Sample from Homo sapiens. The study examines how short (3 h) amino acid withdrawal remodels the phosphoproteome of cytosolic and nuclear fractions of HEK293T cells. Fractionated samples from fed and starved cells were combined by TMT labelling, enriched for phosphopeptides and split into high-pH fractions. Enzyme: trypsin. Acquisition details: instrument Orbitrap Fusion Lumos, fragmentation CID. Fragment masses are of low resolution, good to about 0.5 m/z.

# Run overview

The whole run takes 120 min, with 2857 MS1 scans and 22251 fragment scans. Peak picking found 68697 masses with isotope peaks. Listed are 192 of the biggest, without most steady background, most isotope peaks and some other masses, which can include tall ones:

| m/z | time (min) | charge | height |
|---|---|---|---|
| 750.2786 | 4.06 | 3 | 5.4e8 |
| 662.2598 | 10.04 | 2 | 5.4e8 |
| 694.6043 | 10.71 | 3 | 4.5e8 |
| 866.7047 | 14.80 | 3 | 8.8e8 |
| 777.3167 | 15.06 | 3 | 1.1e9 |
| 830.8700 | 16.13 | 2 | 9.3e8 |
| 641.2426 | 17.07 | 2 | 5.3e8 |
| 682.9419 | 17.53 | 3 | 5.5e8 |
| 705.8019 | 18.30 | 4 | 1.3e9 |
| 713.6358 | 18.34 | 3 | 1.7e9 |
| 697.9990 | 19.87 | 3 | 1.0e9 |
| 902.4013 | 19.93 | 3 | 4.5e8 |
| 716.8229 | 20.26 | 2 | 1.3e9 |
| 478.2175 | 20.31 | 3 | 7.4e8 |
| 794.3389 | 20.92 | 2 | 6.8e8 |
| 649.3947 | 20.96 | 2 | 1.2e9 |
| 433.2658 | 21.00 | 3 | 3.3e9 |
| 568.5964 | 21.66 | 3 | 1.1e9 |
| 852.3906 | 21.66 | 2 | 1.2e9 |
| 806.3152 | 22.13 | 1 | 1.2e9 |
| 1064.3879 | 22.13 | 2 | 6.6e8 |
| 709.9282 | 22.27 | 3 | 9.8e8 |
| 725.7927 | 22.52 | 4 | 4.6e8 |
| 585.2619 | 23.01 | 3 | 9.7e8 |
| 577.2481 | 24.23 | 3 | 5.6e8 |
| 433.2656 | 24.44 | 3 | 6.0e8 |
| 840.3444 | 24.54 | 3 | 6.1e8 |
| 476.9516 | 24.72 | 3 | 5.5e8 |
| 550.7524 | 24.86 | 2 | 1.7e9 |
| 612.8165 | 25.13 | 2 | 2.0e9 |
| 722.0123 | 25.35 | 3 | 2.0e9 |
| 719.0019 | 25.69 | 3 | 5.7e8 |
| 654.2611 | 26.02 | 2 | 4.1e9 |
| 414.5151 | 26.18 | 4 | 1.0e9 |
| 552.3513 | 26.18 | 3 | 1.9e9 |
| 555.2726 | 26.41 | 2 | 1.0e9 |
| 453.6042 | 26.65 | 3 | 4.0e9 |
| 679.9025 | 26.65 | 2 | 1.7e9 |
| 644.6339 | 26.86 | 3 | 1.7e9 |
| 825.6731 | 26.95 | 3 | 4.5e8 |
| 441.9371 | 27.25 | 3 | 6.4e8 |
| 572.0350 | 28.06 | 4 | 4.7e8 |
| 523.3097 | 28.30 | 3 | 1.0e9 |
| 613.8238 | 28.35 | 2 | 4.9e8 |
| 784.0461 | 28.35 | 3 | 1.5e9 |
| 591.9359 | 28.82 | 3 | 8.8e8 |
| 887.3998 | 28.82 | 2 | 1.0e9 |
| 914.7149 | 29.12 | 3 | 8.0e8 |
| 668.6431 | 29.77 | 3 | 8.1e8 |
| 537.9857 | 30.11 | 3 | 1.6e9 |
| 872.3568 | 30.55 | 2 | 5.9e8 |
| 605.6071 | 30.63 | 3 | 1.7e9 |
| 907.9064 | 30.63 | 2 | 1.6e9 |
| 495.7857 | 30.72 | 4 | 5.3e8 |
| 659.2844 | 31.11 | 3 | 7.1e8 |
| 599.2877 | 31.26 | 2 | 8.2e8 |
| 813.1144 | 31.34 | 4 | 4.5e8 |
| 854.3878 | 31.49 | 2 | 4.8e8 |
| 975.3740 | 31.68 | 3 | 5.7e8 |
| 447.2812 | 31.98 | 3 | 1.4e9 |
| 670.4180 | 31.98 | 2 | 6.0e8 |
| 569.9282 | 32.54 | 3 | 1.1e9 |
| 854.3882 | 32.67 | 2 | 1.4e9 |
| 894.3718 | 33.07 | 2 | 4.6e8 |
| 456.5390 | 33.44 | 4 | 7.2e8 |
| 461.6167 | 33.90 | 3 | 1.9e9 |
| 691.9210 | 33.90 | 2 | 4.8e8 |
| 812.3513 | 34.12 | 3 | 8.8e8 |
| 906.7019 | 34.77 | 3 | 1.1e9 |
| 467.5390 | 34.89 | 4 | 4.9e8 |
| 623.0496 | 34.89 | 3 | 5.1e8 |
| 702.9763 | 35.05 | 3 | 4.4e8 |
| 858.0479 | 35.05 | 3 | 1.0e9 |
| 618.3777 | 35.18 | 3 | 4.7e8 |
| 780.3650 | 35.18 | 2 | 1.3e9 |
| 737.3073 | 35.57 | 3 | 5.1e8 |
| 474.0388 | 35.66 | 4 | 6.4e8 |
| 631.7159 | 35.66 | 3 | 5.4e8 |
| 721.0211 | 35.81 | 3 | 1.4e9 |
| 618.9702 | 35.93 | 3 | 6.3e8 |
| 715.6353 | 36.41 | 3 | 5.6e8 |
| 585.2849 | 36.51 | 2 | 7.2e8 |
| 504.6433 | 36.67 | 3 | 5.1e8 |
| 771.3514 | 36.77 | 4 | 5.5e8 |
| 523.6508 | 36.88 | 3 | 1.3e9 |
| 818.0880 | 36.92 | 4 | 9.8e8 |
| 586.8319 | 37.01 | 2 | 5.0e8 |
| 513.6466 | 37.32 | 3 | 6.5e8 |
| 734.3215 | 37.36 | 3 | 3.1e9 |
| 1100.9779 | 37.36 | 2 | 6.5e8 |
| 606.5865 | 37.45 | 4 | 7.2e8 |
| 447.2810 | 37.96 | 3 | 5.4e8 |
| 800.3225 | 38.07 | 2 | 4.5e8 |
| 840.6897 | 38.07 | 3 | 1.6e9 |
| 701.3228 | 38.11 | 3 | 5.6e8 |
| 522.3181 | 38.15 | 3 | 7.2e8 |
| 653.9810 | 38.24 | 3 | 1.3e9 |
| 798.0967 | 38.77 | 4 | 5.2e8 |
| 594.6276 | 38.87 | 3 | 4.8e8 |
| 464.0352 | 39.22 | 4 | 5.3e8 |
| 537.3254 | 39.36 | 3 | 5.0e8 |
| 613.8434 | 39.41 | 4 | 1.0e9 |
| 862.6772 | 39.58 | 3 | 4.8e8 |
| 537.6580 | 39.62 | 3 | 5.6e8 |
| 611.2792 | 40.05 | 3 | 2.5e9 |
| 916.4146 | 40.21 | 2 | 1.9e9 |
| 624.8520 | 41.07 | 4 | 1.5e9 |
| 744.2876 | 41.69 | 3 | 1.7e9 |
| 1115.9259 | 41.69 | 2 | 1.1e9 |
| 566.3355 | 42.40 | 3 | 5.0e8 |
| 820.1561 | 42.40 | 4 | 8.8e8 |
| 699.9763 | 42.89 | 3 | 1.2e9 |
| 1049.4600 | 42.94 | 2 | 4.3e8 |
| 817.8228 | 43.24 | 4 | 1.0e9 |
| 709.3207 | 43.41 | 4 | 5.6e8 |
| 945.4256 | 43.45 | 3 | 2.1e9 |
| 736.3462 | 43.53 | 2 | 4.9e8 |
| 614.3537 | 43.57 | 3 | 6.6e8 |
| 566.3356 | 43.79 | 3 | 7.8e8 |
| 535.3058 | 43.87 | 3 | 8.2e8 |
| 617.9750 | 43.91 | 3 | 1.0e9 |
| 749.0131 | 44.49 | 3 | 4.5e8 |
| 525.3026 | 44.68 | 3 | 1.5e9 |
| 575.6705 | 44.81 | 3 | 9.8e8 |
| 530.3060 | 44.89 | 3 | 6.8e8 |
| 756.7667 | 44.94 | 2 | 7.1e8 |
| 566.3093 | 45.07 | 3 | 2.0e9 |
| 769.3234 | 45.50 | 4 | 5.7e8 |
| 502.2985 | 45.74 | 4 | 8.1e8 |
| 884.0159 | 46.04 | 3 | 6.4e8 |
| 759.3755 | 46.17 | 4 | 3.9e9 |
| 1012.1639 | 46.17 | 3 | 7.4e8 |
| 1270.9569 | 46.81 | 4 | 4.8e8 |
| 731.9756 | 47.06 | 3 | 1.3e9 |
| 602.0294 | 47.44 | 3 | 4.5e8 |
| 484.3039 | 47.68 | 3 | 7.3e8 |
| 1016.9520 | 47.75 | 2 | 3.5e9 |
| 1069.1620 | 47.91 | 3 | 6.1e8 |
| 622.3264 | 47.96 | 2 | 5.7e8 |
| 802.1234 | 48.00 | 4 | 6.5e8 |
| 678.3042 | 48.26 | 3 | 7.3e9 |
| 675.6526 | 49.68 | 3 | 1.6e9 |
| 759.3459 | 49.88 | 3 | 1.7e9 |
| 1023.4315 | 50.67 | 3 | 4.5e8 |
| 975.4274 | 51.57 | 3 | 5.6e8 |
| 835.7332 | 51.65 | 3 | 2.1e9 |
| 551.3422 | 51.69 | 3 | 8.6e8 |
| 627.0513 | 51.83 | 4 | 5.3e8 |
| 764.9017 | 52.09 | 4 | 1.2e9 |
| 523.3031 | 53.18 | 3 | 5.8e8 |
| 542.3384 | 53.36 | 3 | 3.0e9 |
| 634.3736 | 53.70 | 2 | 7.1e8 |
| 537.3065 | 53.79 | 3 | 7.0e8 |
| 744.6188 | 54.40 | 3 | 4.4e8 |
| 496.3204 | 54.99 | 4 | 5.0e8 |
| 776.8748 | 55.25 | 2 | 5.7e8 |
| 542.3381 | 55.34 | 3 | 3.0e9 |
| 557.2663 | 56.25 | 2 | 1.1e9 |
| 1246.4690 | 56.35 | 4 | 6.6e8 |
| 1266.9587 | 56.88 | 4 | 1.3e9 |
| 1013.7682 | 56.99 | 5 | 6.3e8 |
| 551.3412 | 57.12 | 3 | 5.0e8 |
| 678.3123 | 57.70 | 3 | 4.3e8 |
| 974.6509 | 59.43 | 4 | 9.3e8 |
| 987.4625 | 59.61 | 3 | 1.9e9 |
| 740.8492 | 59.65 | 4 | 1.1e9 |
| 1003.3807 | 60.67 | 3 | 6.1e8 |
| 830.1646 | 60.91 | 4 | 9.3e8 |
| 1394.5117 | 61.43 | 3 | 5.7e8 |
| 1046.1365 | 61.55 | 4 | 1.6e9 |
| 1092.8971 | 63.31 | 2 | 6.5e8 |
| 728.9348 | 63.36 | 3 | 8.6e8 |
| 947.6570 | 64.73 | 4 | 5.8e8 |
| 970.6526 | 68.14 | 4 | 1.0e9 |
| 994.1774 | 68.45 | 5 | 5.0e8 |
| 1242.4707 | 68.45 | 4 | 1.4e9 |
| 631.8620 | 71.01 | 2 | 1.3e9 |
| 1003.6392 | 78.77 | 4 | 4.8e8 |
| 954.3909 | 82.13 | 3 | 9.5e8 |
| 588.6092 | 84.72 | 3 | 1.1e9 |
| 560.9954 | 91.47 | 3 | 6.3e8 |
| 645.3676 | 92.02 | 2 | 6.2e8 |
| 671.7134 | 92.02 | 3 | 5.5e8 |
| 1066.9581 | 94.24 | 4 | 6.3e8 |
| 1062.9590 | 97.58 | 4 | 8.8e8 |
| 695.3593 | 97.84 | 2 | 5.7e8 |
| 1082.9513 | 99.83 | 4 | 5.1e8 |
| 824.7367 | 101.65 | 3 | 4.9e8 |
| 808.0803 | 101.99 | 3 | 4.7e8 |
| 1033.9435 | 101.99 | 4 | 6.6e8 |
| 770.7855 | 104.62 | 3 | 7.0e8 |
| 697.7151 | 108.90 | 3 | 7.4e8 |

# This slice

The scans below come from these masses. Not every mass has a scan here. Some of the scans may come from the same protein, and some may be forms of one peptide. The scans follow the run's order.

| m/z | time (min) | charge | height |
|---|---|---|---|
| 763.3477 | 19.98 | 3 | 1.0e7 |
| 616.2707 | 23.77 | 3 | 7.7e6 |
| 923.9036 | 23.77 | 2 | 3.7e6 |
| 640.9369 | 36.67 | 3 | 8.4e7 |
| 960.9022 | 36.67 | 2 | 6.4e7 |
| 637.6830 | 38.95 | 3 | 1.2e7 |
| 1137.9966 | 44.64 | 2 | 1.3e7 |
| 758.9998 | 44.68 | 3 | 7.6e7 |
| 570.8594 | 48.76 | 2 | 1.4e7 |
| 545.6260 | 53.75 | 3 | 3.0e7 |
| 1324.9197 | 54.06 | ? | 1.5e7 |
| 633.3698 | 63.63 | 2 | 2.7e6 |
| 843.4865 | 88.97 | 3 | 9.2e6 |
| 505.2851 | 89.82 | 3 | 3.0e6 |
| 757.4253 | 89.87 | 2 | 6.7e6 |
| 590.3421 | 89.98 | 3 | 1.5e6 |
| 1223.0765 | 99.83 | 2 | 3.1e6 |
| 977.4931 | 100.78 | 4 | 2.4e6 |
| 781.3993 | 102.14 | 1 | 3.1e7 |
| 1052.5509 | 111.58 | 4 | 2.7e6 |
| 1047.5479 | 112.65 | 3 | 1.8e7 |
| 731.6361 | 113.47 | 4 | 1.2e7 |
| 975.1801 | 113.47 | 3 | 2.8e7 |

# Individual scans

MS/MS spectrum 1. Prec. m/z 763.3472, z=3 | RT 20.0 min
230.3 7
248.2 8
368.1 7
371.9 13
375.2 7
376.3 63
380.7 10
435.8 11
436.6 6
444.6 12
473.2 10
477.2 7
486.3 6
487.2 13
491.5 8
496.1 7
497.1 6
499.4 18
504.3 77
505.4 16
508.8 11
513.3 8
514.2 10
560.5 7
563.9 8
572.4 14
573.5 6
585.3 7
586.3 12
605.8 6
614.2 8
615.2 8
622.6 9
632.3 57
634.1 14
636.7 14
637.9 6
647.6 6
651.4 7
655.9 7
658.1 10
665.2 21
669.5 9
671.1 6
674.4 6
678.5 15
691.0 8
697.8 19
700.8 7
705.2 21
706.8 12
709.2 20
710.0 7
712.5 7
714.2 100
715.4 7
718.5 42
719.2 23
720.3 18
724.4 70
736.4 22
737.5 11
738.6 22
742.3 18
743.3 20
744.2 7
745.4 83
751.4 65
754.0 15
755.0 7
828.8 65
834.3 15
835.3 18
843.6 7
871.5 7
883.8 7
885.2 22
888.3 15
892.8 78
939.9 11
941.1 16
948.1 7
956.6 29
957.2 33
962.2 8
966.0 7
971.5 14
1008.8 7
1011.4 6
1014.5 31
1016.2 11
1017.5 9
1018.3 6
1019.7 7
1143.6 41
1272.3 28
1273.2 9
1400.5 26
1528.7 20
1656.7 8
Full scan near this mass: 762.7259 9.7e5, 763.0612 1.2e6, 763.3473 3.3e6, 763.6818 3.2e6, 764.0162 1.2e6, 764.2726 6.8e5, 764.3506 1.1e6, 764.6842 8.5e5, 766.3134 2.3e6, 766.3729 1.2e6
Call: [+229.1629]-TDT[+79.9663]EEEEEQQQQQK[+229.1629]
Estimated probability: 75%
Runners-up: [+229.1629]-T[+79.9663]DTEEEEEQQQQQK[+229.1629] - 25%
Protein: Transcription factor 20 (TCF20, Q9UGU0)
Fragment assignments (best match): b12(2+) at 892.8 | y2 at 504.3 | b11(2+) at 828.8 | y1 at 376.3 | y3 at 632.3 | b7 at 1143.6 | b13(2+) at 957.2 | b6 at 1014.5 | b8 at 1272.3 | b9 at 1400.5 | b5 at 885.2 | b10 at 1528.7 | y4-H2O at 742.3 | y2 isotope at 505.4 | y5 at 888.3 | b8(2+) at 636.7 | b7(2+) at 572.4 | y2-NH3 at 487.2 | y6(2+) at 508.8 | y4(2+) at 380.7 | b8 isotope at 1273.2 | b11 at 1656.7 | b12-H2O(2+) at 883.8 | b9(2+) at 700.8 | y5-NH3 at 871.5 | b13-H2O(2+) at 948.1 | y2-H2O at 486.3

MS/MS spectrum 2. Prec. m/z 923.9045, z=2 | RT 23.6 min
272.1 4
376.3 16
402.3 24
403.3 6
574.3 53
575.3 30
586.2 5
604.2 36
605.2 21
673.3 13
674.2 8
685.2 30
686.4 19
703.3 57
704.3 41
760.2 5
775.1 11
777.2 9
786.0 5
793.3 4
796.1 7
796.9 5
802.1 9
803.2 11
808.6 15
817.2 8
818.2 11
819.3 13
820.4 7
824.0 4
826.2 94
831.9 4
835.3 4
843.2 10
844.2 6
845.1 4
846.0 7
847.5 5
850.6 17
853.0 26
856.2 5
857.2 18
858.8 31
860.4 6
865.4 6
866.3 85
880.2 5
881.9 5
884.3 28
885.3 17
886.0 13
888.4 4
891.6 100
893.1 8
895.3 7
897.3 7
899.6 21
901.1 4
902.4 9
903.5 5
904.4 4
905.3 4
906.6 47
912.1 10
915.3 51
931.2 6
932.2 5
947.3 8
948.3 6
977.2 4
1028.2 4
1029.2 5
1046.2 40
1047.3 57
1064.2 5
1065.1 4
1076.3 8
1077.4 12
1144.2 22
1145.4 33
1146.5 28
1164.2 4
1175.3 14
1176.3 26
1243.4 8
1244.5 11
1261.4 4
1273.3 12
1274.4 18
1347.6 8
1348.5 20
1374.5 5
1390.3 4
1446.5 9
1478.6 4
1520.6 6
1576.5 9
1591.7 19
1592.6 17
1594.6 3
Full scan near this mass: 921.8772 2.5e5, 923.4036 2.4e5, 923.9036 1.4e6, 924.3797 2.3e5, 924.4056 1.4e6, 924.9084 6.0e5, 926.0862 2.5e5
Call: [+229.1629]-GDSDS[+79.9663]EEDEPTK[+229.1629]
Estimated probability: 98%
Protein: Proline-rich protein PRCC (PRCC, Q92733)
Fragment assignments: y4 at 703.3 | y3 at 574.3 | precursor-H2O(2+) at 915.3 | b8-H3PO4 at 1046.2 | b4 at 604.2 | y8-H3PO4 at 1145.4 | y8-H3PO4 isotope at 1146.5 | b2 at 402.3 | b8 at 1144.2 | y1 at 376.3 | b9-H3PO4 at 1175.3 | b5-H3PO4 at 673.3 | b9 at 1273.3 | y5 at 818.2 | b6-H3PO4 at 802.1 | y7 at 1076.3 | y8 at 1243.4 | y6 at 947.3 | y10-H3PO4 at 1347.6 | b2 isotope at 403.3 | b7-H3PO4 at 931.2 | b4-H2O at 586.2 | b7 at 1029.2

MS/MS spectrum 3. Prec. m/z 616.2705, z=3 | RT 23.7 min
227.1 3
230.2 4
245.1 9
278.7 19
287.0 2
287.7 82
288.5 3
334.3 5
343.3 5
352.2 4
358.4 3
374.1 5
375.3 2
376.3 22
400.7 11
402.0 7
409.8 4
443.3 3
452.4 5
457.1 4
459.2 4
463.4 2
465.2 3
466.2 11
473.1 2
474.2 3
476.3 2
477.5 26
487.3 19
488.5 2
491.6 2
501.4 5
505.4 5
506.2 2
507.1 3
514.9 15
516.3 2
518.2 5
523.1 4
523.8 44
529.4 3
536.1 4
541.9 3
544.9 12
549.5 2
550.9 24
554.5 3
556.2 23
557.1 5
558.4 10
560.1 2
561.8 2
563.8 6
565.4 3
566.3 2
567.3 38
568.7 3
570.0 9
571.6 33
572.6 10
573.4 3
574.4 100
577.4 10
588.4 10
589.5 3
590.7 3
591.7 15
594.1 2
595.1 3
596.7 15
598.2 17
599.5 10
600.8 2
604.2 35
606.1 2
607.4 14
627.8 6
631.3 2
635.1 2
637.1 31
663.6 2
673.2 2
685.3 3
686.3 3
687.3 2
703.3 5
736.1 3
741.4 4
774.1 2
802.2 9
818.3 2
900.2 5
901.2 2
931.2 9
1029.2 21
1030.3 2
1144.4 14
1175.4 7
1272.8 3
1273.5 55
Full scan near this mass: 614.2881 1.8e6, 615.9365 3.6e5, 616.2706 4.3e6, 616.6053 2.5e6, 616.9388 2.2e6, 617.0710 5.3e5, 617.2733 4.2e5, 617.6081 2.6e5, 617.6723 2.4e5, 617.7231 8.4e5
The same neutral mass as scan 2, in a different charge state and at about the same time. Shared peaks include that scan's b4, b7, b8, b9, y1, y3 and y5.
Call: [+229.1629]-GDSDS[+79.9663]EEDEPTK[+229.1629]
Estimated probability: 95%
Protein: Proline-rich protein PRCC (PRCC, Q92733)
Fragment assignments: y3 at 574.4 | y3(2+) at 287.7 | b9 at 1273.5 | b8-H3PO4(2+) at 523.8 | b4 at 604.2 | b9(2+) or b10-H3PO4(2+) at 637.1 | y2 at 477.5 | y1 at 376.3 | b7 at 1029.2 | b8 at 1144.4 | b7-H3PO4(2+) at 466.2 | b9-H3PO4(2+) at 588.4 | b6 at 900.2 | b7 isotope at 1030.3 | y5 at 818.3 | b6 isotope at 901.2

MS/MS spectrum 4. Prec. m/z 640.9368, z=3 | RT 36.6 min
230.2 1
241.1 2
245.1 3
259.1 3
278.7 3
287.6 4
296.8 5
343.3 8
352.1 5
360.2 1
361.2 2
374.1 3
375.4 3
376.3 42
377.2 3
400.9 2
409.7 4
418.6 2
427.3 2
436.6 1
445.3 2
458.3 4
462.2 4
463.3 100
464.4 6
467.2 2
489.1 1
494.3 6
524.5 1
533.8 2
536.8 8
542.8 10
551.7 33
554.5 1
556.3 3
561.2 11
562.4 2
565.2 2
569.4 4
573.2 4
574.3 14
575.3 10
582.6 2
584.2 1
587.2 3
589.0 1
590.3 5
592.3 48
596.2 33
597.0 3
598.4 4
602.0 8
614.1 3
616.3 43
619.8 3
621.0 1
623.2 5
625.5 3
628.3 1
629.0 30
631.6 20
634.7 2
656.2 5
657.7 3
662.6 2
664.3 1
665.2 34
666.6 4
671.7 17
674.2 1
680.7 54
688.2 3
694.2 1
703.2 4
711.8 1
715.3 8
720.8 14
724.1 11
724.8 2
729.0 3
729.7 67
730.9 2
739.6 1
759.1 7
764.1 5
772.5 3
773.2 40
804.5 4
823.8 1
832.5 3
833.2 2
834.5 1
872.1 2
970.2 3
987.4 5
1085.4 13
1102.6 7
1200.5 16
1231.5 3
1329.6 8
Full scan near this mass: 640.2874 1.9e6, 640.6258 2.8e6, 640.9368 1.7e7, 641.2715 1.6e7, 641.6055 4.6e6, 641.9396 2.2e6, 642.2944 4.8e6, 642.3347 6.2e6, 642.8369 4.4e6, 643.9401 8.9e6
Call: [+229.1629]-LDDDS[+79.9663]DDDEESK[+229.1629]
Estimated probability: 99%
Protein: Splicing factor, suppressor of white-apricot homolog (SFSWAP, Q12872)
Fragment assignments: y2 at 463.3 | b10(2+) at 729.7 | b10-H3PO4(2+) at 680.7 | y3 at 592.3 | b9-H3PO4(2+) at 616.3 | y1 at 376.3 | b11(2+) at 773.2 | b9(2+) at 665.2 | b8-H3PO4(2+) at 551.7 | b8 at 1200.5 | y3-H2O at 574.3 | b10-H2O(2+) at 720.8 | b7 at 1085.4 | b11-H3PO4(2+) or y10-NH3(2+) at 724.1 | b9 at 1329.6 | b1 at 343.3 | b7-H3PO4(2+) at 494.3 | y2 isotope at 464.4 | b9-H2O(2+) at 656.2 | b7-H3PO4 at 987.4 | y3(2+) at 296.8 | b2 at 458.3 | y1 isotope at 377.2 | b9-H3PO4 at 1231.5 | y2-H2O at 445.3 | y4(2+) at 361.2 | y7(2+) at 533.8

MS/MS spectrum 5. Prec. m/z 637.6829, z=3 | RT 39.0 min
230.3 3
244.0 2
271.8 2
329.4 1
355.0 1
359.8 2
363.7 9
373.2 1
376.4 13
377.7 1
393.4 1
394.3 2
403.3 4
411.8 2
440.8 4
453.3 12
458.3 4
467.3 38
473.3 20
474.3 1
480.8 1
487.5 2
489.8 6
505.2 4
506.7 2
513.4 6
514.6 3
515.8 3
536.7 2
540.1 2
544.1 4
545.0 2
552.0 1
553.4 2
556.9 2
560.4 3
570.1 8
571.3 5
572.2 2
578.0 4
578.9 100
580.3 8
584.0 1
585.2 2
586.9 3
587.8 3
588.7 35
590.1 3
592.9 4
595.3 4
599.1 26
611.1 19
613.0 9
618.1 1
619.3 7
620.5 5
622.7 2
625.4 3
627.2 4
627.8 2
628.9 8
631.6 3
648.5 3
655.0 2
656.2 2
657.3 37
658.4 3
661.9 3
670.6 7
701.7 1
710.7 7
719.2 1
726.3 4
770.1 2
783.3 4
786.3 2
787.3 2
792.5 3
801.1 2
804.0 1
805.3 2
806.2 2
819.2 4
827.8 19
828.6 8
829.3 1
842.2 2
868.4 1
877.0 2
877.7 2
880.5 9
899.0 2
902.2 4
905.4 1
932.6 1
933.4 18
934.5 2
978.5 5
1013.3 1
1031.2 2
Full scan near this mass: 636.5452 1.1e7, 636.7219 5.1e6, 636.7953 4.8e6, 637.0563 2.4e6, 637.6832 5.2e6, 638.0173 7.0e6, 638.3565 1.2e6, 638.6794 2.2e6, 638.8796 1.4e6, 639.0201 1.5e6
Call: [+229.1629]-GDRGMMGPPGVPGPK[+229.1629]
Estimated probability: 40%
Protein: Collagen alpha-1(XXVII) chain (COL27A1, Q8IZC6), if the peptide is right
Fragment assignments: b7(2+) at 467.3 | y2 at 473.3 | y1 at 376.4 | y7 at 880.5 | y5(2+) at 363.7 | y7(2+) at 440.8 | y2 isotope at 474.3

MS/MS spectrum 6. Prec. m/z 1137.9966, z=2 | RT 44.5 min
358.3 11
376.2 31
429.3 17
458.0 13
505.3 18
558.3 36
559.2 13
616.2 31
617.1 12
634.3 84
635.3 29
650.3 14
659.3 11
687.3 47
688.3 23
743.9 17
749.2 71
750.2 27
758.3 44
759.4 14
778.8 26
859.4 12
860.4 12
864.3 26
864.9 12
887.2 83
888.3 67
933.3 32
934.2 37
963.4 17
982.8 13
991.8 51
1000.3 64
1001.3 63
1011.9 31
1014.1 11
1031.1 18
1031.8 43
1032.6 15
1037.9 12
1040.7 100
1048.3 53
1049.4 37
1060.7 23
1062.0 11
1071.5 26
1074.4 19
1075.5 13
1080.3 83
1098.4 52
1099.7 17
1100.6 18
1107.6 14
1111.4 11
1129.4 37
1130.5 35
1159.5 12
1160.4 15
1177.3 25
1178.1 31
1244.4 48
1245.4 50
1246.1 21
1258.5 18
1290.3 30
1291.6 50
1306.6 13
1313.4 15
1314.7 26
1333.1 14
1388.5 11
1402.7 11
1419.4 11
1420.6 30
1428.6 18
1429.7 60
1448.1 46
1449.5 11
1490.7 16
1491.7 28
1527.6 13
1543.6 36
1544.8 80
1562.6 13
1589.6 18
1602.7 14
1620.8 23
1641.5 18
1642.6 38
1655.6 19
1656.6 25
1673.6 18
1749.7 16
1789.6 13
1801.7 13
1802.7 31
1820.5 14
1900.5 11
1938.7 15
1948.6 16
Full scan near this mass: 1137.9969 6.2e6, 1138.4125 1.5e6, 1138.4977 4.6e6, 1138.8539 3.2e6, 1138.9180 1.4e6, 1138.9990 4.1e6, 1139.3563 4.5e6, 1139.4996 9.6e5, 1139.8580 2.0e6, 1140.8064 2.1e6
Call: [+229.1629]-GAAEEAELEDS[+79.9663]DDEEK[+229.1629]
Estimated probability: 99%
Protein: Tuftelin-interacting protein 11 (TFIP11, Q9UBB9)
Fragment assignments: y3 at 634.3 | b7 at 887.2 | y4 at 749.2 | b8 at 1000.3 | y7-H3PO4 at 1048.3 | b10 at 1244.4 | b5 at 687.3 | b6 at 758.3 | y7-H3PO4 isotope at 1049.4 | b13-H3PO4 at 1543.6 | b4 at 558.3 | y6-H3PO4 at 933.3 | y1 at 376.2 | y9-H3PO4 at 1290.3 | y3 isotope at 635.3 | y4 isotope at 750.2 | y5 at 864.3 | y8-H3PO4 at 1177.3 | b5 isotope at 688.3 | y2 at 505.3 | y6 at 1031.1 | b13 at 1641.5 | b12-H3PO4 at 1428.6 | b3 at 429.3 | y11-H3PO4 at 1490.7 | b11-H3PO4 at 1313.4 | b4 isotope at 559.2 | b15-H3PO4 at 1801.7 | y12(2+) or a7 at 859.4 | y14-NH3 at 1900.5 | a5 at 659.3 | y9 at 1388.5 | b9-H2O at 1111.4 | b2 or y1-H2O at 358.3 | y10-H3PO4 at 1419.4

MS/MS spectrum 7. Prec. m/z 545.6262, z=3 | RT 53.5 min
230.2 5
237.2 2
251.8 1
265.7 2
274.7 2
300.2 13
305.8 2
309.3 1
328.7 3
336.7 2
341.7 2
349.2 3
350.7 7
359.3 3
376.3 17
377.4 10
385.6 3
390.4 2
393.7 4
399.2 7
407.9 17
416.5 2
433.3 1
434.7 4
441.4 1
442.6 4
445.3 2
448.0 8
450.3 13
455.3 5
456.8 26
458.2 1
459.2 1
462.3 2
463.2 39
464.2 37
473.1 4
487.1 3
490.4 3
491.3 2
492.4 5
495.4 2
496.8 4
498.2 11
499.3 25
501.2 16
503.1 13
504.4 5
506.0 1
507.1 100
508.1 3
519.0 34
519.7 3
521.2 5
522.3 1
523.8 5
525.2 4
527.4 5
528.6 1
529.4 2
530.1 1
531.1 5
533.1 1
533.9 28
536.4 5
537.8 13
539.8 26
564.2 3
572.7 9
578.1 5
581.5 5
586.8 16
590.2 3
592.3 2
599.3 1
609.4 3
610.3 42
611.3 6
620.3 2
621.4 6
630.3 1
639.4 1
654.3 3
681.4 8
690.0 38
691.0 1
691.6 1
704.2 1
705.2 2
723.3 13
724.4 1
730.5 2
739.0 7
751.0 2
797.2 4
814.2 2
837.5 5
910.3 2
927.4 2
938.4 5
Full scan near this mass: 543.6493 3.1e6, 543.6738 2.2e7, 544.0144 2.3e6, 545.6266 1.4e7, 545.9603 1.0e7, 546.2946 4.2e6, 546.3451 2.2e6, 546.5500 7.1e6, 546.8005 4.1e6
Call: [+229.1629]-SRGS[+79.9663]TNLFSK[+229.1629]
Estimated probability: 70%
Runners-up: [+229.1629]-S[+79.9663]RGSTNLFSK[+229.1629] - 25%
Protein: MAP/microtubule affinity-regulating kinase 3 (MARK3, P27448)
Fragment assignments (best match): y3 at 610.3 | y2 at 463.2 | b6(2+) at 456.8 | precursor-H2O(3+) at 539.8 | y1 at 376.3 | b6-H3PO4(2+) at 407.9 | b8(2+) at 586.8 | y4 at 723.3 | b4-H3PO4(2+) at 300.2 | b8-H3PO4(2+) at 537.8 | y8-H2O(2+) at 572.7 | b5-H3PO4(2+) at 350.7 | y3 isotope at 611.3 | y5 at 837.5 | y6 at 938.4 | b2 at 473.1 | y4 isotope at 724.4

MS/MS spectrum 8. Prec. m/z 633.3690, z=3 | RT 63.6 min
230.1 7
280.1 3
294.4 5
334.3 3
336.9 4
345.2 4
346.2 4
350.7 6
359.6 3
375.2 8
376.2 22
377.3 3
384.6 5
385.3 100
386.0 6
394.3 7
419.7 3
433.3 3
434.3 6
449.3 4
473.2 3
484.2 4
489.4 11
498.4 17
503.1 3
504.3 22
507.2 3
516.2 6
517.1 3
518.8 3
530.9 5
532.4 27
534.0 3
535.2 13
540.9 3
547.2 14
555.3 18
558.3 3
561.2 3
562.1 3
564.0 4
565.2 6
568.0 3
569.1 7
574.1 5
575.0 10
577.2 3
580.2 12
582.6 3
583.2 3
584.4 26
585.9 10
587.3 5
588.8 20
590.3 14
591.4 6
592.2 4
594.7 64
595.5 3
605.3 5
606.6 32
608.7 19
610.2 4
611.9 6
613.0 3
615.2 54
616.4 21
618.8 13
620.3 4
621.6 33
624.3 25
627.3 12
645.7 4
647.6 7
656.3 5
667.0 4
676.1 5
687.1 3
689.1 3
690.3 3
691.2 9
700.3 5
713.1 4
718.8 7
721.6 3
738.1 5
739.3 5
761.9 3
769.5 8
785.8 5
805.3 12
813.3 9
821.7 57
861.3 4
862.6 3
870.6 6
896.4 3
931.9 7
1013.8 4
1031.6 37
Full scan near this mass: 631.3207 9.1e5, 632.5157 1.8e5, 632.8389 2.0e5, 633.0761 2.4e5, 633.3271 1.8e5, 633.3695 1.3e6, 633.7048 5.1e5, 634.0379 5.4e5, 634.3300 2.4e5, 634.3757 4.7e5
Call: [+229.1629]-K[+229.1629]LS[+79.9663]PENTTLK[+229.1629]
Estimated probability: 85%
Protein: DNA excision repair protein ERCC-6-like 2 (ERCC6L2, Q5T890)
Fragment assignments: b3-H3PO4(2+) at 385.3 | y7 at 1031.6 | y1 at 376.2 | b6-H3PO4(2+) at 555.3 | b5-H3PO4(2+) at 498.4 | y3 at 590.3 | b5(2+) at 547.2 | y5 at 805.3 | y2 at 489.4 | y4 at 691.2 | b3-H3PO4 at 769.5 | y3 isotope at 591.4 | b9-H3PO4(2+) at 713.1 | y1 isotope at 377.3

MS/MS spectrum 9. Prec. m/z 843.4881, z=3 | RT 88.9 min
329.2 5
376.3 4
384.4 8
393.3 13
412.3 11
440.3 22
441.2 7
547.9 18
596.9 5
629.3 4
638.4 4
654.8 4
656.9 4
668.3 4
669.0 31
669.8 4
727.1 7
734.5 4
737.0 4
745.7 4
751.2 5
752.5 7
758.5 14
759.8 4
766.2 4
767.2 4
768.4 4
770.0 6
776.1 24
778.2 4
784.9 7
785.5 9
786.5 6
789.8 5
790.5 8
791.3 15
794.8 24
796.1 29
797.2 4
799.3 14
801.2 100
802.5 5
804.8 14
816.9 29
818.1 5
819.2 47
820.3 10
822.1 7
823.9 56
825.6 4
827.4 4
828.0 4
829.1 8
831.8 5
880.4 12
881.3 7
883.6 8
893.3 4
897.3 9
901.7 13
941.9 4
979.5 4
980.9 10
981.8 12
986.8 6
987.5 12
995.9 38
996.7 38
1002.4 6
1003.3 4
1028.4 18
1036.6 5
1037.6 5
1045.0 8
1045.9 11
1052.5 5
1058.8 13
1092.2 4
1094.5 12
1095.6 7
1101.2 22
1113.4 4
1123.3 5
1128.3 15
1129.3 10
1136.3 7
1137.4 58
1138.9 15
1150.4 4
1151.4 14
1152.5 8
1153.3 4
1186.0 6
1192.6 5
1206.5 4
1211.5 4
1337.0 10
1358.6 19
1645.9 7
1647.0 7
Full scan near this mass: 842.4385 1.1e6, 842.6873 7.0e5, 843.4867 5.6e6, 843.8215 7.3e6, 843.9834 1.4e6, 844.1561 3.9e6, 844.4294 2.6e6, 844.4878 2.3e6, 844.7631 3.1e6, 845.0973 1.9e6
Call: [+229.1629]-PLPTLEVK[+229.1629]PPDRPSS[+79.9663]K[+229.1629]
Estimated probability: 65%
Runners-up: [+229.1629]-PLPTLEVK[+229.1629]PPDRPS[+79.9663]SK[+229.1629] - 35%
Protein: Splicing factor, suppressor of white-apricot homolog (SFSWAP, Q12872)
Fragment assignments (best match): b11(2+) at 823.9 | b8(2+) at 669.0 | b2 at 440.3 | y8-H3PO4(2+) at 547.9 | b15-H3PO4(2+) at 1028.4 | b12(2+) at 901.7 | y5-H3PO4(2+) at 393.3 | b6 at 880.4 | a2 at 412.3 | b8 at 1337.0 | y12-H3PO4(2+) at 897.3 | y5-H3PO4 at 785.5 | y14(2+) at 1045.0 | y5 at 883.6 | b11 at 1645.9 | b6 isotope at 881.3 | b11 isotope at 1647.0 | b2 isotope at 441.2 | y8(2+) at 596.9 | y8 at 1192.6 | b10(2+) at 766.2 | y4-H3PO4 at 629.3 | b4 at 638.4 | y1 at 376.3 | b7 at 979.5

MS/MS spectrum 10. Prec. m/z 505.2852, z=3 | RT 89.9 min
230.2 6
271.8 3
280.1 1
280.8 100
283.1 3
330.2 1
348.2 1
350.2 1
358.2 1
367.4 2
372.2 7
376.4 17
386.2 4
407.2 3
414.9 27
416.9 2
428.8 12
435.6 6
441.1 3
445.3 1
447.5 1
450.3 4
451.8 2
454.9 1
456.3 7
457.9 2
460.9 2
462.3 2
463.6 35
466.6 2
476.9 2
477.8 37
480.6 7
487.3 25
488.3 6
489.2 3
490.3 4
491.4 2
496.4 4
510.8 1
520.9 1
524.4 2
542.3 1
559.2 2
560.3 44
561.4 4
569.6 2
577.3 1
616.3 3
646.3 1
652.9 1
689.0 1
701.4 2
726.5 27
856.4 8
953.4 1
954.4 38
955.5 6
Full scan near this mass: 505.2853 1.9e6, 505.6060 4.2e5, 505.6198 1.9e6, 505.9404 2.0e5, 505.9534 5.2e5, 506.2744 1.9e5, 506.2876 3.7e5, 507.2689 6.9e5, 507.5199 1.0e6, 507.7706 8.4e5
Call: [+229.1629]-SFIS[+79.9663]PIPSK[+229.1629]
Estimated probability: 98%
Protein: Transcription factor 20 (TCF20, Q9UGU0)
Fragment assignments: y3(2+) at 280.8 | y3 at 560.3 | b6 at 954.4 | b6(2+) at 477.8 | y2 at 463.6 | b4-H2O at 726.5 | y1 at 376.4 | b6-H3PO4(2+) at 428.8 | b6-H3PO4 at 856.4 | b5-H3PO4(2+) at 372.2 | b6 isotope at 955.5 | y3 isotope at 561.4 | y7-H3PO4(2+) at 476.9

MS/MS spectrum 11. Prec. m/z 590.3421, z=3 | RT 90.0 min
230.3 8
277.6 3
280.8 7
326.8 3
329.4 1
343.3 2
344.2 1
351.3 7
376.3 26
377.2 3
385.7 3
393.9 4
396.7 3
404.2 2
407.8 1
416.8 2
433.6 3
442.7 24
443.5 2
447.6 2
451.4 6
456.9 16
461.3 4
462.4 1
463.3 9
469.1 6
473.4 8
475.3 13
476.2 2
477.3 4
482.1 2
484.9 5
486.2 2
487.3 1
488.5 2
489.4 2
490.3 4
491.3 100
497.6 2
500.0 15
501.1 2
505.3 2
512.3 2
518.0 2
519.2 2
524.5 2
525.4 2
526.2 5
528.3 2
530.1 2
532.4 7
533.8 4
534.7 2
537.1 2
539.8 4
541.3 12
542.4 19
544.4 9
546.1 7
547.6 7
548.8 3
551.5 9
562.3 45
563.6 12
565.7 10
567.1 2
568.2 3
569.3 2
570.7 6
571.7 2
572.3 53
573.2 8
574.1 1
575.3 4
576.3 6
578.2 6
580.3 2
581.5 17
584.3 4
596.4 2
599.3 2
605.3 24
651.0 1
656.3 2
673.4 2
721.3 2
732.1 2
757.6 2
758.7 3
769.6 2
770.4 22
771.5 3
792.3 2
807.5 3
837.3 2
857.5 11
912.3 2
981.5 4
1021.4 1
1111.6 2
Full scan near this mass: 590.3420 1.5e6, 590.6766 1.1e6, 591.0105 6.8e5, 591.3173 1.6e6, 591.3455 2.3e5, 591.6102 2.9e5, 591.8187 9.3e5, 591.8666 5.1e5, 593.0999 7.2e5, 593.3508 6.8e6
Call: [+229.1629]-VRS[+79.9663]FISPIPSK[+229.1629]
Estimated probability: 99%
Protein: Transcription factor 20 (TCF20, Q9UGU0)
Fragment assignments: b6-H2O(2+) at 491.3 | y1 at 376.3 | b8(2+) or b9-H3PO4(2+) at 605.3 | y5 at 770.4 | y3-H2O at 542.4 | b5(2+) at 456.9 | b7-H3PO4(2+) or b6(2+) at 500.0 | y6 at 857.5 | y2 at 463.3 | b4-H3PO4(2+) at 351.3 | b6-H3PO4(2+) at 451.4 | y1 isotope at 377.2 | b3-H3PO4(2+) at 277.6 | y5 isotope at 771.5 | b8-H3PO4 at 1111.6 | b5 at 912.3 | y4 at 673.4

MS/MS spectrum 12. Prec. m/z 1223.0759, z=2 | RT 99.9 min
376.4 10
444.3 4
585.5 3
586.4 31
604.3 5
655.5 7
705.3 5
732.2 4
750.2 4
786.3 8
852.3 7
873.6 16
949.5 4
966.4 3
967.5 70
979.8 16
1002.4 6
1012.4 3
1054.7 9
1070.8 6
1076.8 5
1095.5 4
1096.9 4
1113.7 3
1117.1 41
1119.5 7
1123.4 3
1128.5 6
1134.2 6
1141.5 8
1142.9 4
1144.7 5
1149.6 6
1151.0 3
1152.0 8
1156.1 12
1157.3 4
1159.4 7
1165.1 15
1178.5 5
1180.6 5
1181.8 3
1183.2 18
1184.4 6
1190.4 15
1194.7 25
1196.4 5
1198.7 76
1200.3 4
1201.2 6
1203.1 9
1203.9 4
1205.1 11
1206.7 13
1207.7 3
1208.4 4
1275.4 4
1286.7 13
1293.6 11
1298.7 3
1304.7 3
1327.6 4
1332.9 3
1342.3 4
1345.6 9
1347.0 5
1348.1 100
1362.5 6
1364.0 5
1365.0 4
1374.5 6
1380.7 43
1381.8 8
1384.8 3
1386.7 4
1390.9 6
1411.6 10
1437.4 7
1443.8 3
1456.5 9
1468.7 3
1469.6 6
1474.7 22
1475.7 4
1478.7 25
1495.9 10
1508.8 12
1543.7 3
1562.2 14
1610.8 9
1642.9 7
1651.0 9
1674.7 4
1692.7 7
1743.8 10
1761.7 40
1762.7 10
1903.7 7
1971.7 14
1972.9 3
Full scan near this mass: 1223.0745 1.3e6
Call: [+229.1629]-TIC[+57.0215]TFDSSGFESMS[+79.9663]PIK[+229.1629]
Estimated probability: 99%
Protein: Cell division cycle-associated protein 2 (CDCA2, Q69YH5)
Fragment assignments: b9 at 1198.7 | b6 at 967.5 | y11-H3PO4 at 1380.7 | b14-H3PO4 at 1761.7 | y3 at 586.4 | y11 at 1478.7 | b11 at 1474.7 | y6-H3PO4 at 873.6 | y9-H2O at 1286.7 | y9-H3PO4 at 1206.7 | y10-H3PO4 at 1293.6 | b14-H3PO4 isotope at 1762.7 | y14-H3PO4 at 1743.8 | y1 at 376.4 | y12-H3PO4 at 1495.9 | b7 at 1054.7 | b10 at 1345.6 | b8 at 1141.5 | y11-H3PO4 isotope at 1381.8 | y4-H3PO4 at 655.5 | y13-H3PO4 at 1642.9 | b13 at 1692.7 | b5 at 852.3 | y8-H3PO4 at 1149.6 | b3 at 604.3 | b4 at 705.3 | b9-H2O at 1180.6 | b11 isotope at 1475.7 | b6-H2O at 949.5 | b13-H2O at 1674.7 | b2 at 444.3 | b10-H2O at 1327.6 | b12-H2O at 1543.7 | y9-H3PO4 isotope at 1207.7 | y9 at 1304.7

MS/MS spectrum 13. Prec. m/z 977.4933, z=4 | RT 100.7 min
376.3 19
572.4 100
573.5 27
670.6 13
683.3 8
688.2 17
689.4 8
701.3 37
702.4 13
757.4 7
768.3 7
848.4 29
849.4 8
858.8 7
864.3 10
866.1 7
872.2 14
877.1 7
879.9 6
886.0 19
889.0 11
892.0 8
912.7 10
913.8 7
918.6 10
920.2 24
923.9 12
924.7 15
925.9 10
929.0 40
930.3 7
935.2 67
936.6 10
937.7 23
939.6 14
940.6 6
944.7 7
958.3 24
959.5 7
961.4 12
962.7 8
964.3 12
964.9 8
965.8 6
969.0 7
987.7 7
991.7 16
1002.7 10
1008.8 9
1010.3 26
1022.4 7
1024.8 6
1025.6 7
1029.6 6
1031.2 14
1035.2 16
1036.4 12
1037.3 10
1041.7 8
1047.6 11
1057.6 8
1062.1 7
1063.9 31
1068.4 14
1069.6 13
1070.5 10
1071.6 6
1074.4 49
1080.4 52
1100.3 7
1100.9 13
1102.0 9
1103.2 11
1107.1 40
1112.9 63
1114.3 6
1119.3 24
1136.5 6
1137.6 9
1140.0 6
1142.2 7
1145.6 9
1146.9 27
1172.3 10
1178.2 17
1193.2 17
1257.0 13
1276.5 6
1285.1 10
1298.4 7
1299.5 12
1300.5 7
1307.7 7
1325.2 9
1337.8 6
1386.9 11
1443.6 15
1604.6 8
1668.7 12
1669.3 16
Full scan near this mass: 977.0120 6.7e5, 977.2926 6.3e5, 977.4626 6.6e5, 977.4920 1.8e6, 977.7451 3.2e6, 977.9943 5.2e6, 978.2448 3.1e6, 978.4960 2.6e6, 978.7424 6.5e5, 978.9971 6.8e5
Call: [+229.1629]-GSVSQPST[+79.9663]PS[+79.9663]PPK[+229.1629]PTGIFQTSANSSFEPVK[+229.1629]
Estimated probability: 35%
Runners-up: [+229.1629]-GSVSQPS[+79.9663]TPS[+79.9663]PPK[+229.1629]PTGIFQTSANSSFEPVK[+229.1629] - 10%; [+229.1629]-GSVS[+79.9663]QPSTPS[+79.9663]PPK[+229.1629]PTGIFQTSANSSFEPVK[+229.1629] - 5%; [+229.1629]-GSVSQPS[+79.9663]T[+79.9663]PSPPK[+229.1629]PTGIFQTSANSSFEPVK[+229.1629] - 5%
Protein: Protein transport protein Sec16A (SEC16A, O15027), if the peptide is right
Fragment assignments (best match): y3 at 572.4 | b13(2+) at 935.2 | y27-H3PO4(3+) at 1112.9 | y4 at 701.3 | y5 at 848.4 | y3 isotope at 573.5 | y1 at 376.3 | b13-H3PO4(2+) at 886.0 | b5 at 688.2 | b23(2+) at 1443.6 | b19(2+) at 1257.0 | y4 isotope at 702.4 | b27(2+) or y27-H3PO4(2+) at 1668.7 | b10-H2O at 1299.5 | y20(3+) at 864.3 | b5 isotope at 689.4 | y4-H2O at 683.3 | y5 isotope at 849.4 | b6-NH3 at 768.3 | y7 at 1022.4 | a6 at 757.4 | y10-H2O at 1276.5 | y8 at 1136.5

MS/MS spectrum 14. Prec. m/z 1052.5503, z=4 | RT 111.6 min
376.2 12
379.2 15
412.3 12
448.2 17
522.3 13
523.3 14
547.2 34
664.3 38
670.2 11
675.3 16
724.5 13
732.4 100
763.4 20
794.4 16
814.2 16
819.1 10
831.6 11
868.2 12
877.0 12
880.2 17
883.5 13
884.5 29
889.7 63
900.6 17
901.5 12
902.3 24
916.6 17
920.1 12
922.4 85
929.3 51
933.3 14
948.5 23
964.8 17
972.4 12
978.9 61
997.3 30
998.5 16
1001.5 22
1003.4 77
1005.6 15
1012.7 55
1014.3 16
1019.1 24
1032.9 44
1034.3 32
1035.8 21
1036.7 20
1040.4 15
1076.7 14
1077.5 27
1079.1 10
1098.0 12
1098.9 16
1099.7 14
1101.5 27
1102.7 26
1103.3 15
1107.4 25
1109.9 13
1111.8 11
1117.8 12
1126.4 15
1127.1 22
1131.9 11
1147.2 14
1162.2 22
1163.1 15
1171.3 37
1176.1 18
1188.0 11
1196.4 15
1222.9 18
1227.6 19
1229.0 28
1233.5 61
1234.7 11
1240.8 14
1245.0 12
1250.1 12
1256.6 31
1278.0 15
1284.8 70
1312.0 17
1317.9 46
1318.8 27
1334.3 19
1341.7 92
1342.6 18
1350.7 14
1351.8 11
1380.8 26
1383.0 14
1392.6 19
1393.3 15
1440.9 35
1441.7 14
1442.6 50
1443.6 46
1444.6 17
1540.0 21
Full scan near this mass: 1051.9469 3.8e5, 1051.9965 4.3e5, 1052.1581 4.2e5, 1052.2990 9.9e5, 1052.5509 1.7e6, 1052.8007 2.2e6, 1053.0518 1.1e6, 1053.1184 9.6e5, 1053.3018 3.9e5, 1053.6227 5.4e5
Call: [+229.1629]-LS[+79.9663]GSARPQELVGTFIQQEVGK[+229.1629]PEDEASGSFFK[+229.1629] selected as M+1
Estimated probability: 40%
Runners-up: [+229.1629]-LSGS[+79.9663]ARPQELVGTFIQQEVGK[+229.1629]PEDEASGSFFK[+229.1629] selected as M+1 - 35%; [+229.1629]-LSGSARPQELVGT[+79.9663]FIQQEVGK[+229.1629]PEDEASGSFFK[+229.1629] selected as M+1 - 15%
Protein: Protein transport protein Sec16A (SEC16A, O15027)
Fragment assignments (best match): b21(3+) at 922.4 | b24-H3PO4(3+) at 1003.4 | b21-H3PO4(3+) at 889.7 | b17-H3PO4(2+) at 1012.7 | y13(2+) at 929.3 | y11 at 1442.6 | y11 isotope at 1443.6 | y17(2+) at 1171.3 | y24(3+) at 1034.3 | b15-H3PO4(2+) or y6-NH3 at 884.5 | y8 at 1101.5 | y16(2+) at 1107.4 | y12(2+) at 900.6 | b18(2+) or b19-H3PO4(2+) at 1126.4 | b21(2+) at 1383.0 | y2 at 523.3 | b11(2+) at 724.5 | y6-H2O at 883.5 | y1 at 376.2 | y7 at 972.4 | b14(2+) at 877.0 | b2-H3PO4 at 412.3

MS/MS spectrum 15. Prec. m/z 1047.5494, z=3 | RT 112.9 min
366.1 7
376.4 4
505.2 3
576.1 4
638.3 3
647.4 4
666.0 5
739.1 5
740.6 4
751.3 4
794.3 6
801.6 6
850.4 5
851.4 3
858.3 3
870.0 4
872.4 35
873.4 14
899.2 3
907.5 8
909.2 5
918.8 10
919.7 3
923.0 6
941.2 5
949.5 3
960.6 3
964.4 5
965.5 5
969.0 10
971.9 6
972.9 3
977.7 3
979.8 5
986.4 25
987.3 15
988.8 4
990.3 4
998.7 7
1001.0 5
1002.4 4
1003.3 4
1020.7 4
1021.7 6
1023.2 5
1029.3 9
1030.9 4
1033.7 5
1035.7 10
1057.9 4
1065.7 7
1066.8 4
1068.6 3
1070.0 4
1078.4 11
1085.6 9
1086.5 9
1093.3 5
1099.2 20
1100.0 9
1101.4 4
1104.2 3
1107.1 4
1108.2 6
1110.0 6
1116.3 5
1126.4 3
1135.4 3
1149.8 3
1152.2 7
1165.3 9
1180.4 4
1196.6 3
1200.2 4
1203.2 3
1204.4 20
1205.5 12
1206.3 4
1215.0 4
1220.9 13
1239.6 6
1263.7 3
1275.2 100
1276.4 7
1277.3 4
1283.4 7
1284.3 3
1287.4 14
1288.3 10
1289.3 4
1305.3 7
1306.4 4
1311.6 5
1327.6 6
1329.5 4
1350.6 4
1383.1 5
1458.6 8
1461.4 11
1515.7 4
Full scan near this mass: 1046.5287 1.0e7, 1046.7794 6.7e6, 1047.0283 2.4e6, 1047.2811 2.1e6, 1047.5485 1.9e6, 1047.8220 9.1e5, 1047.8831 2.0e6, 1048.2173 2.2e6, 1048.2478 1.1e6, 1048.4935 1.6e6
Call: [+229.1629]-SSGTASS[+79.9663]VAFTPLQGLEIVNPQAAEK[+229.1629]
Estimated probability: 30%
Runners-up: [+229.1629]-SSGTAS[+79.9663]SVAFTPLQGLEIVNPQAAEK[+229.1629] - 25%; [+229.1629]-SS[+79.9663]GTASSVAFTPLQGLEIVNPQAAEK[+229.1629] - 15%; [+229.1629]-SSGT[+79.9663]ASSVAFTPLQGLEIVNPQAAEK[+229.1629] - 10%
Protein: U4/U6 small nuclear ribonucleoprotein Prp31 (PRPF31, Q8WWY3)
Fragment assignments (best match): y6 at 872.4 | y7 at 986.4 | b10 at 1204.4 | y7 isotope at 987.3 | b11-H2O at 1287.4 | y6 isotope at 873.4 | b10 isotope at 1205.5 | b19(2+) or y18(2+) at 1078.4 | b11-H2O isotope at 1288.3 | y15(2+) at 918.8 | y16(2+) at 969.0 | a9 or b19-H3PO4(2+) at 1029.3 | b20-H3PO4(2+) at 1086.5 | y8 at 1085.6 | b16(2+) at 907.5 | y10 at 1327.6 | b25(2+) at 1383.1 | y14(2+) at 870.0 | b13 at 1515.7 | y2 at 505.2 | b16-H3PO4(2+) at 858.3

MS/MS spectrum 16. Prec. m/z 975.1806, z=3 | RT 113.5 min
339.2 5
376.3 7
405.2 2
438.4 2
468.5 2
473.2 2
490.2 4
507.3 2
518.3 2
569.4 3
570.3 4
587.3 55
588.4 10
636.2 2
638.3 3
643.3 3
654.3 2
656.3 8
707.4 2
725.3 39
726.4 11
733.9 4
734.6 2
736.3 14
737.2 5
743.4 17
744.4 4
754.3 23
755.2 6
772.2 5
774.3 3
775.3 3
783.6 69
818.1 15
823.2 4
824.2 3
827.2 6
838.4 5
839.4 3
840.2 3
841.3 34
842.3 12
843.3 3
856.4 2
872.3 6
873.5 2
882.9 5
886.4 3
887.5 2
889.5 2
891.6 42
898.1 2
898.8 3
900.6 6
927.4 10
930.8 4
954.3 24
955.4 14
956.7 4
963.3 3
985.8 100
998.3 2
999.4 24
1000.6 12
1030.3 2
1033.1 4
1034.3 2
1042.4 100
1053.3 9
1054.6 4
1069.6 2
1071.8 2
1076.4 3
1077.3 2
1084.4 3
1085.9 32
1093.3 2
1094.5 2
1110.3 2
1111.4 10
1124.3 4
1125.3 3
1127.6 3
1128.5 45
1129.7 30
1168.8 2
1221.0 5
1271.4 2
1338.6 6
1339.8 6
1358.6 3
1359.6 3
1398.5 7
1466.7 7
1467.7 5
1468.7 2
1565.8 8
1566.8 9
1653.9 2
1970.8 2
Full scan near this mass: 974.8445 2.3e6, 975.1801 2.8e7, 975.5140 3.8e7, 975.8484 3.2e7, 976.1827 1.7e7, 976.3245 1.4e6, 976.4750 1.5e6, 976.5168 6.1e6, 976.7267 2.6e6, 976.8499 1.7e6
Call: [+229.1629]-GENLENIEPLQVSFAVLSS[+79.9663]PNK[+229.1629]
Estimated probability: 99%
Protein: Cell division cycle-associated protein 2 (CDCA2, Q69YH5)
Fragment assignments: b16(2+) at 985.8 | b17(2+) at 1042.4 | b12(2+) at 783.6 | y3 at 587.3 | b8 at 1128.5 | b14-H2O(2+) at 891.6 | b11-H2O(2+) or b11-NH3(2+) at 725.3 | y5 at 841.3 | b18(2+) at 1085.9 | b8 isotope at 1129.7 | b7 at 999.4 | y6 at 954.3 | y4 at 754.3 | y5-H3PO4 at 743.4 | b13-H2O(2+) at 818.1 | y4-H2O at 736.3 | y5 isotope at 842.3 | y3 isotope at 588.4 | b15-H2O(2+) or b15-NH3(2+) at 927.4 | b8-NH3 at 1111.4 | b12 isotope at 1566.8 | y7 at 1053.3 | b12 at 1565.8 | y4-H3PO4 at 656.3 | b11 at 1466.7 | y1 at 376.3 | b14(2+) at 900.6 | b10 at 1338.6 | b11 isotope at 1467.7 | b5 at 772.2 | b11(2+) at 733.9 | y5-H2O at 823.2 | y3-NH3 at 570.3 | y2 at 490.2 | b17-H2O(2+) at 1033.1 | y11-H3PO4 at 1359.6 | y10 at 1358.6 | y3-H2O at 569.4 | b6 at 886.4 | b12-H2O(2+) at 774.3 | b4 at 643.3 | b6 isotope at 887.5 | y6-H3PO4 at 856.4

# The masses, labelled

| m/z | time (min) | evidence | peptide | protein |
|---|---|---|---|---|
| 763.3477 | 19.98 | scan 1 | [+229.1629]-TDT[+79.9663]EEEEEQQQQQK[+229.1629] (site uncertain) | TCF20 |
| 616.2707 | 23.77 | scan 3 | [+229.1629]-GDSDS[+79.9663]EEDEPTK[+229.1629] | PRCC |
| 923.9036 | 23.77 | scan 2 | [+229.1629]-GDSDS[+79.9663]EEDEPTK[+229.1629] | PRCC |
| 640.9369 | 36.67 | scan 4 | [+229.1629]-LDDDS[+79.9663]DDDEESK[+229.1629] | SFSWAP |
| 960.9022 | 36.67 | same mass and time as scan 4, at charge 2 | [+229.1629]-LDDDS[+79.9663]DDDEESK[+229.1629] | SFSWAP |
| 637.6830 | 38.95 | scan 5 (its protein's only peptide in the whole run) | [+229.1629]-GDRGMMGPPGVPGPK[+229.1629] (only a guess) | COL27A1, if the peptide is right (rests on one peptide) |
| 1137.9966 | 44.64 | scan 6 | [+229.1629]-GAAEEAELEDS[+79.9663]DDEEK[+229.1629] | TFIP11 |
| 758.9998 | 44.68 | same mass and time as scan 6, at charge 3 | [+229.1629]-GAAEEAELEDS[+79.9663]DDEEK[+229.1629] | TFIP11 |
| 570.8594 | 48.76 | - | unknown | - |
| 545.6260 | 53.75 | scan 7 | [+229.1629]-SRGS[+79.9663]TNLFSK[+229.1629] (site uncertain) | MARK3 |
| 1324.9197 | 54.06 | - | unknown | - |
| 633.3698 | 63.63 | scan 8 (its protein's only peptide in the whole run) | [+229.1629]-K[+229.1629]LS[+79.9663]PENTTLK[+229.1629] | ERCC6L2 (rests on one peptide) |
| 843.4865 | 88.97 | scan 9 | [+229.1629]-PLPTLEVK[+229.1629]PPDRPSS[+79.9663]K[+229.1629] (site uncertain) | SFSWAP |
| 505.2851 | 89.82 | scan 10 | [+229.1629]-SFIS[+79.9663]PIPSK[+229.1629] | TCF20 |
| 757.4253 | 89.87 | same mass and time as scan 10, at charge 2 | [+229.1629]-SFIS[+79.9663]PIPSK[+229.1629] | TCF20 |
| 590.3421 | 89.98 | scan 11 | [+229.1629]-VRS[+79.9663]FISPIPSK[+229.1629] | TCF20 |
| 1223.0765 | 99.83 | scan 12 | [+229.1629]-TIC[+57.0215]TFDSSGFESMS[+79.9663]PIK[+229.1629] | CDCA2 |
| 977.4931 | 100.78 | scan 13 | [+229.1629]-GSVSQPST[+79.9663]PS[+79.9663]PPK[+229.1629]PTGIFQTSANSSFEPVK[+229.1629] (only a guess) | SEC16A, if the peptide is right |
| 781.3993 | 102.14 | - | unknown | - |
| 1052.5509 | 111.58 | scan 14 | [+229.1629]-LS[+79.9663]GSARPQELVGTFIQQEVGK[+229.1629]PEDEASGSFFK[+229.1629] selected as M+1 (site uncertain) | SEC16A |
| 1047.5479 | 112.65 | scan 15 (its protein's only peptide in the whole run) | [+229.1629]-SSGTASS[+79.9663]VAFTPLQGLEIVNPQAAEK[+229.1629] (site uncertain) | PRPF31 (rests on one peptide) |
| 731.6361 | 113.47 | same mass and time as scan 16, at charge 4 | [+229.1629]-GENLENIEPLQVSFAVLSS[+79.9663]PNK[+229.1629] | CDCA2 |
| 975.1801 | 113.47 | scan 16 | [+229.1629]-GENLENIEPLQVSFAVLSS[+79.9663]PNK[+229.1629] | CDCA2 |

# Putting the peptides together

- Scans 1, 10 and 11: 3 peptides of Transcription factor 20 (TCF20, Q9UGU0). These scans cover residues 1257-1267 and 1762-1775 of its 1960 residues.
- Scans 4 and 9: 2 peptides of Splicing factor, suppressor of white-apricot homolog (SFSWAP, Q12872). These scans cover residues 600-611 and 729-744 of its 951 residues.
- Scans 12 and 16: 2 peptides of Cell division cycle-associated protein 2 (CDCA2, Q69YH5). These scans cover residues 452-473 and 923-939 of its 1023 residues.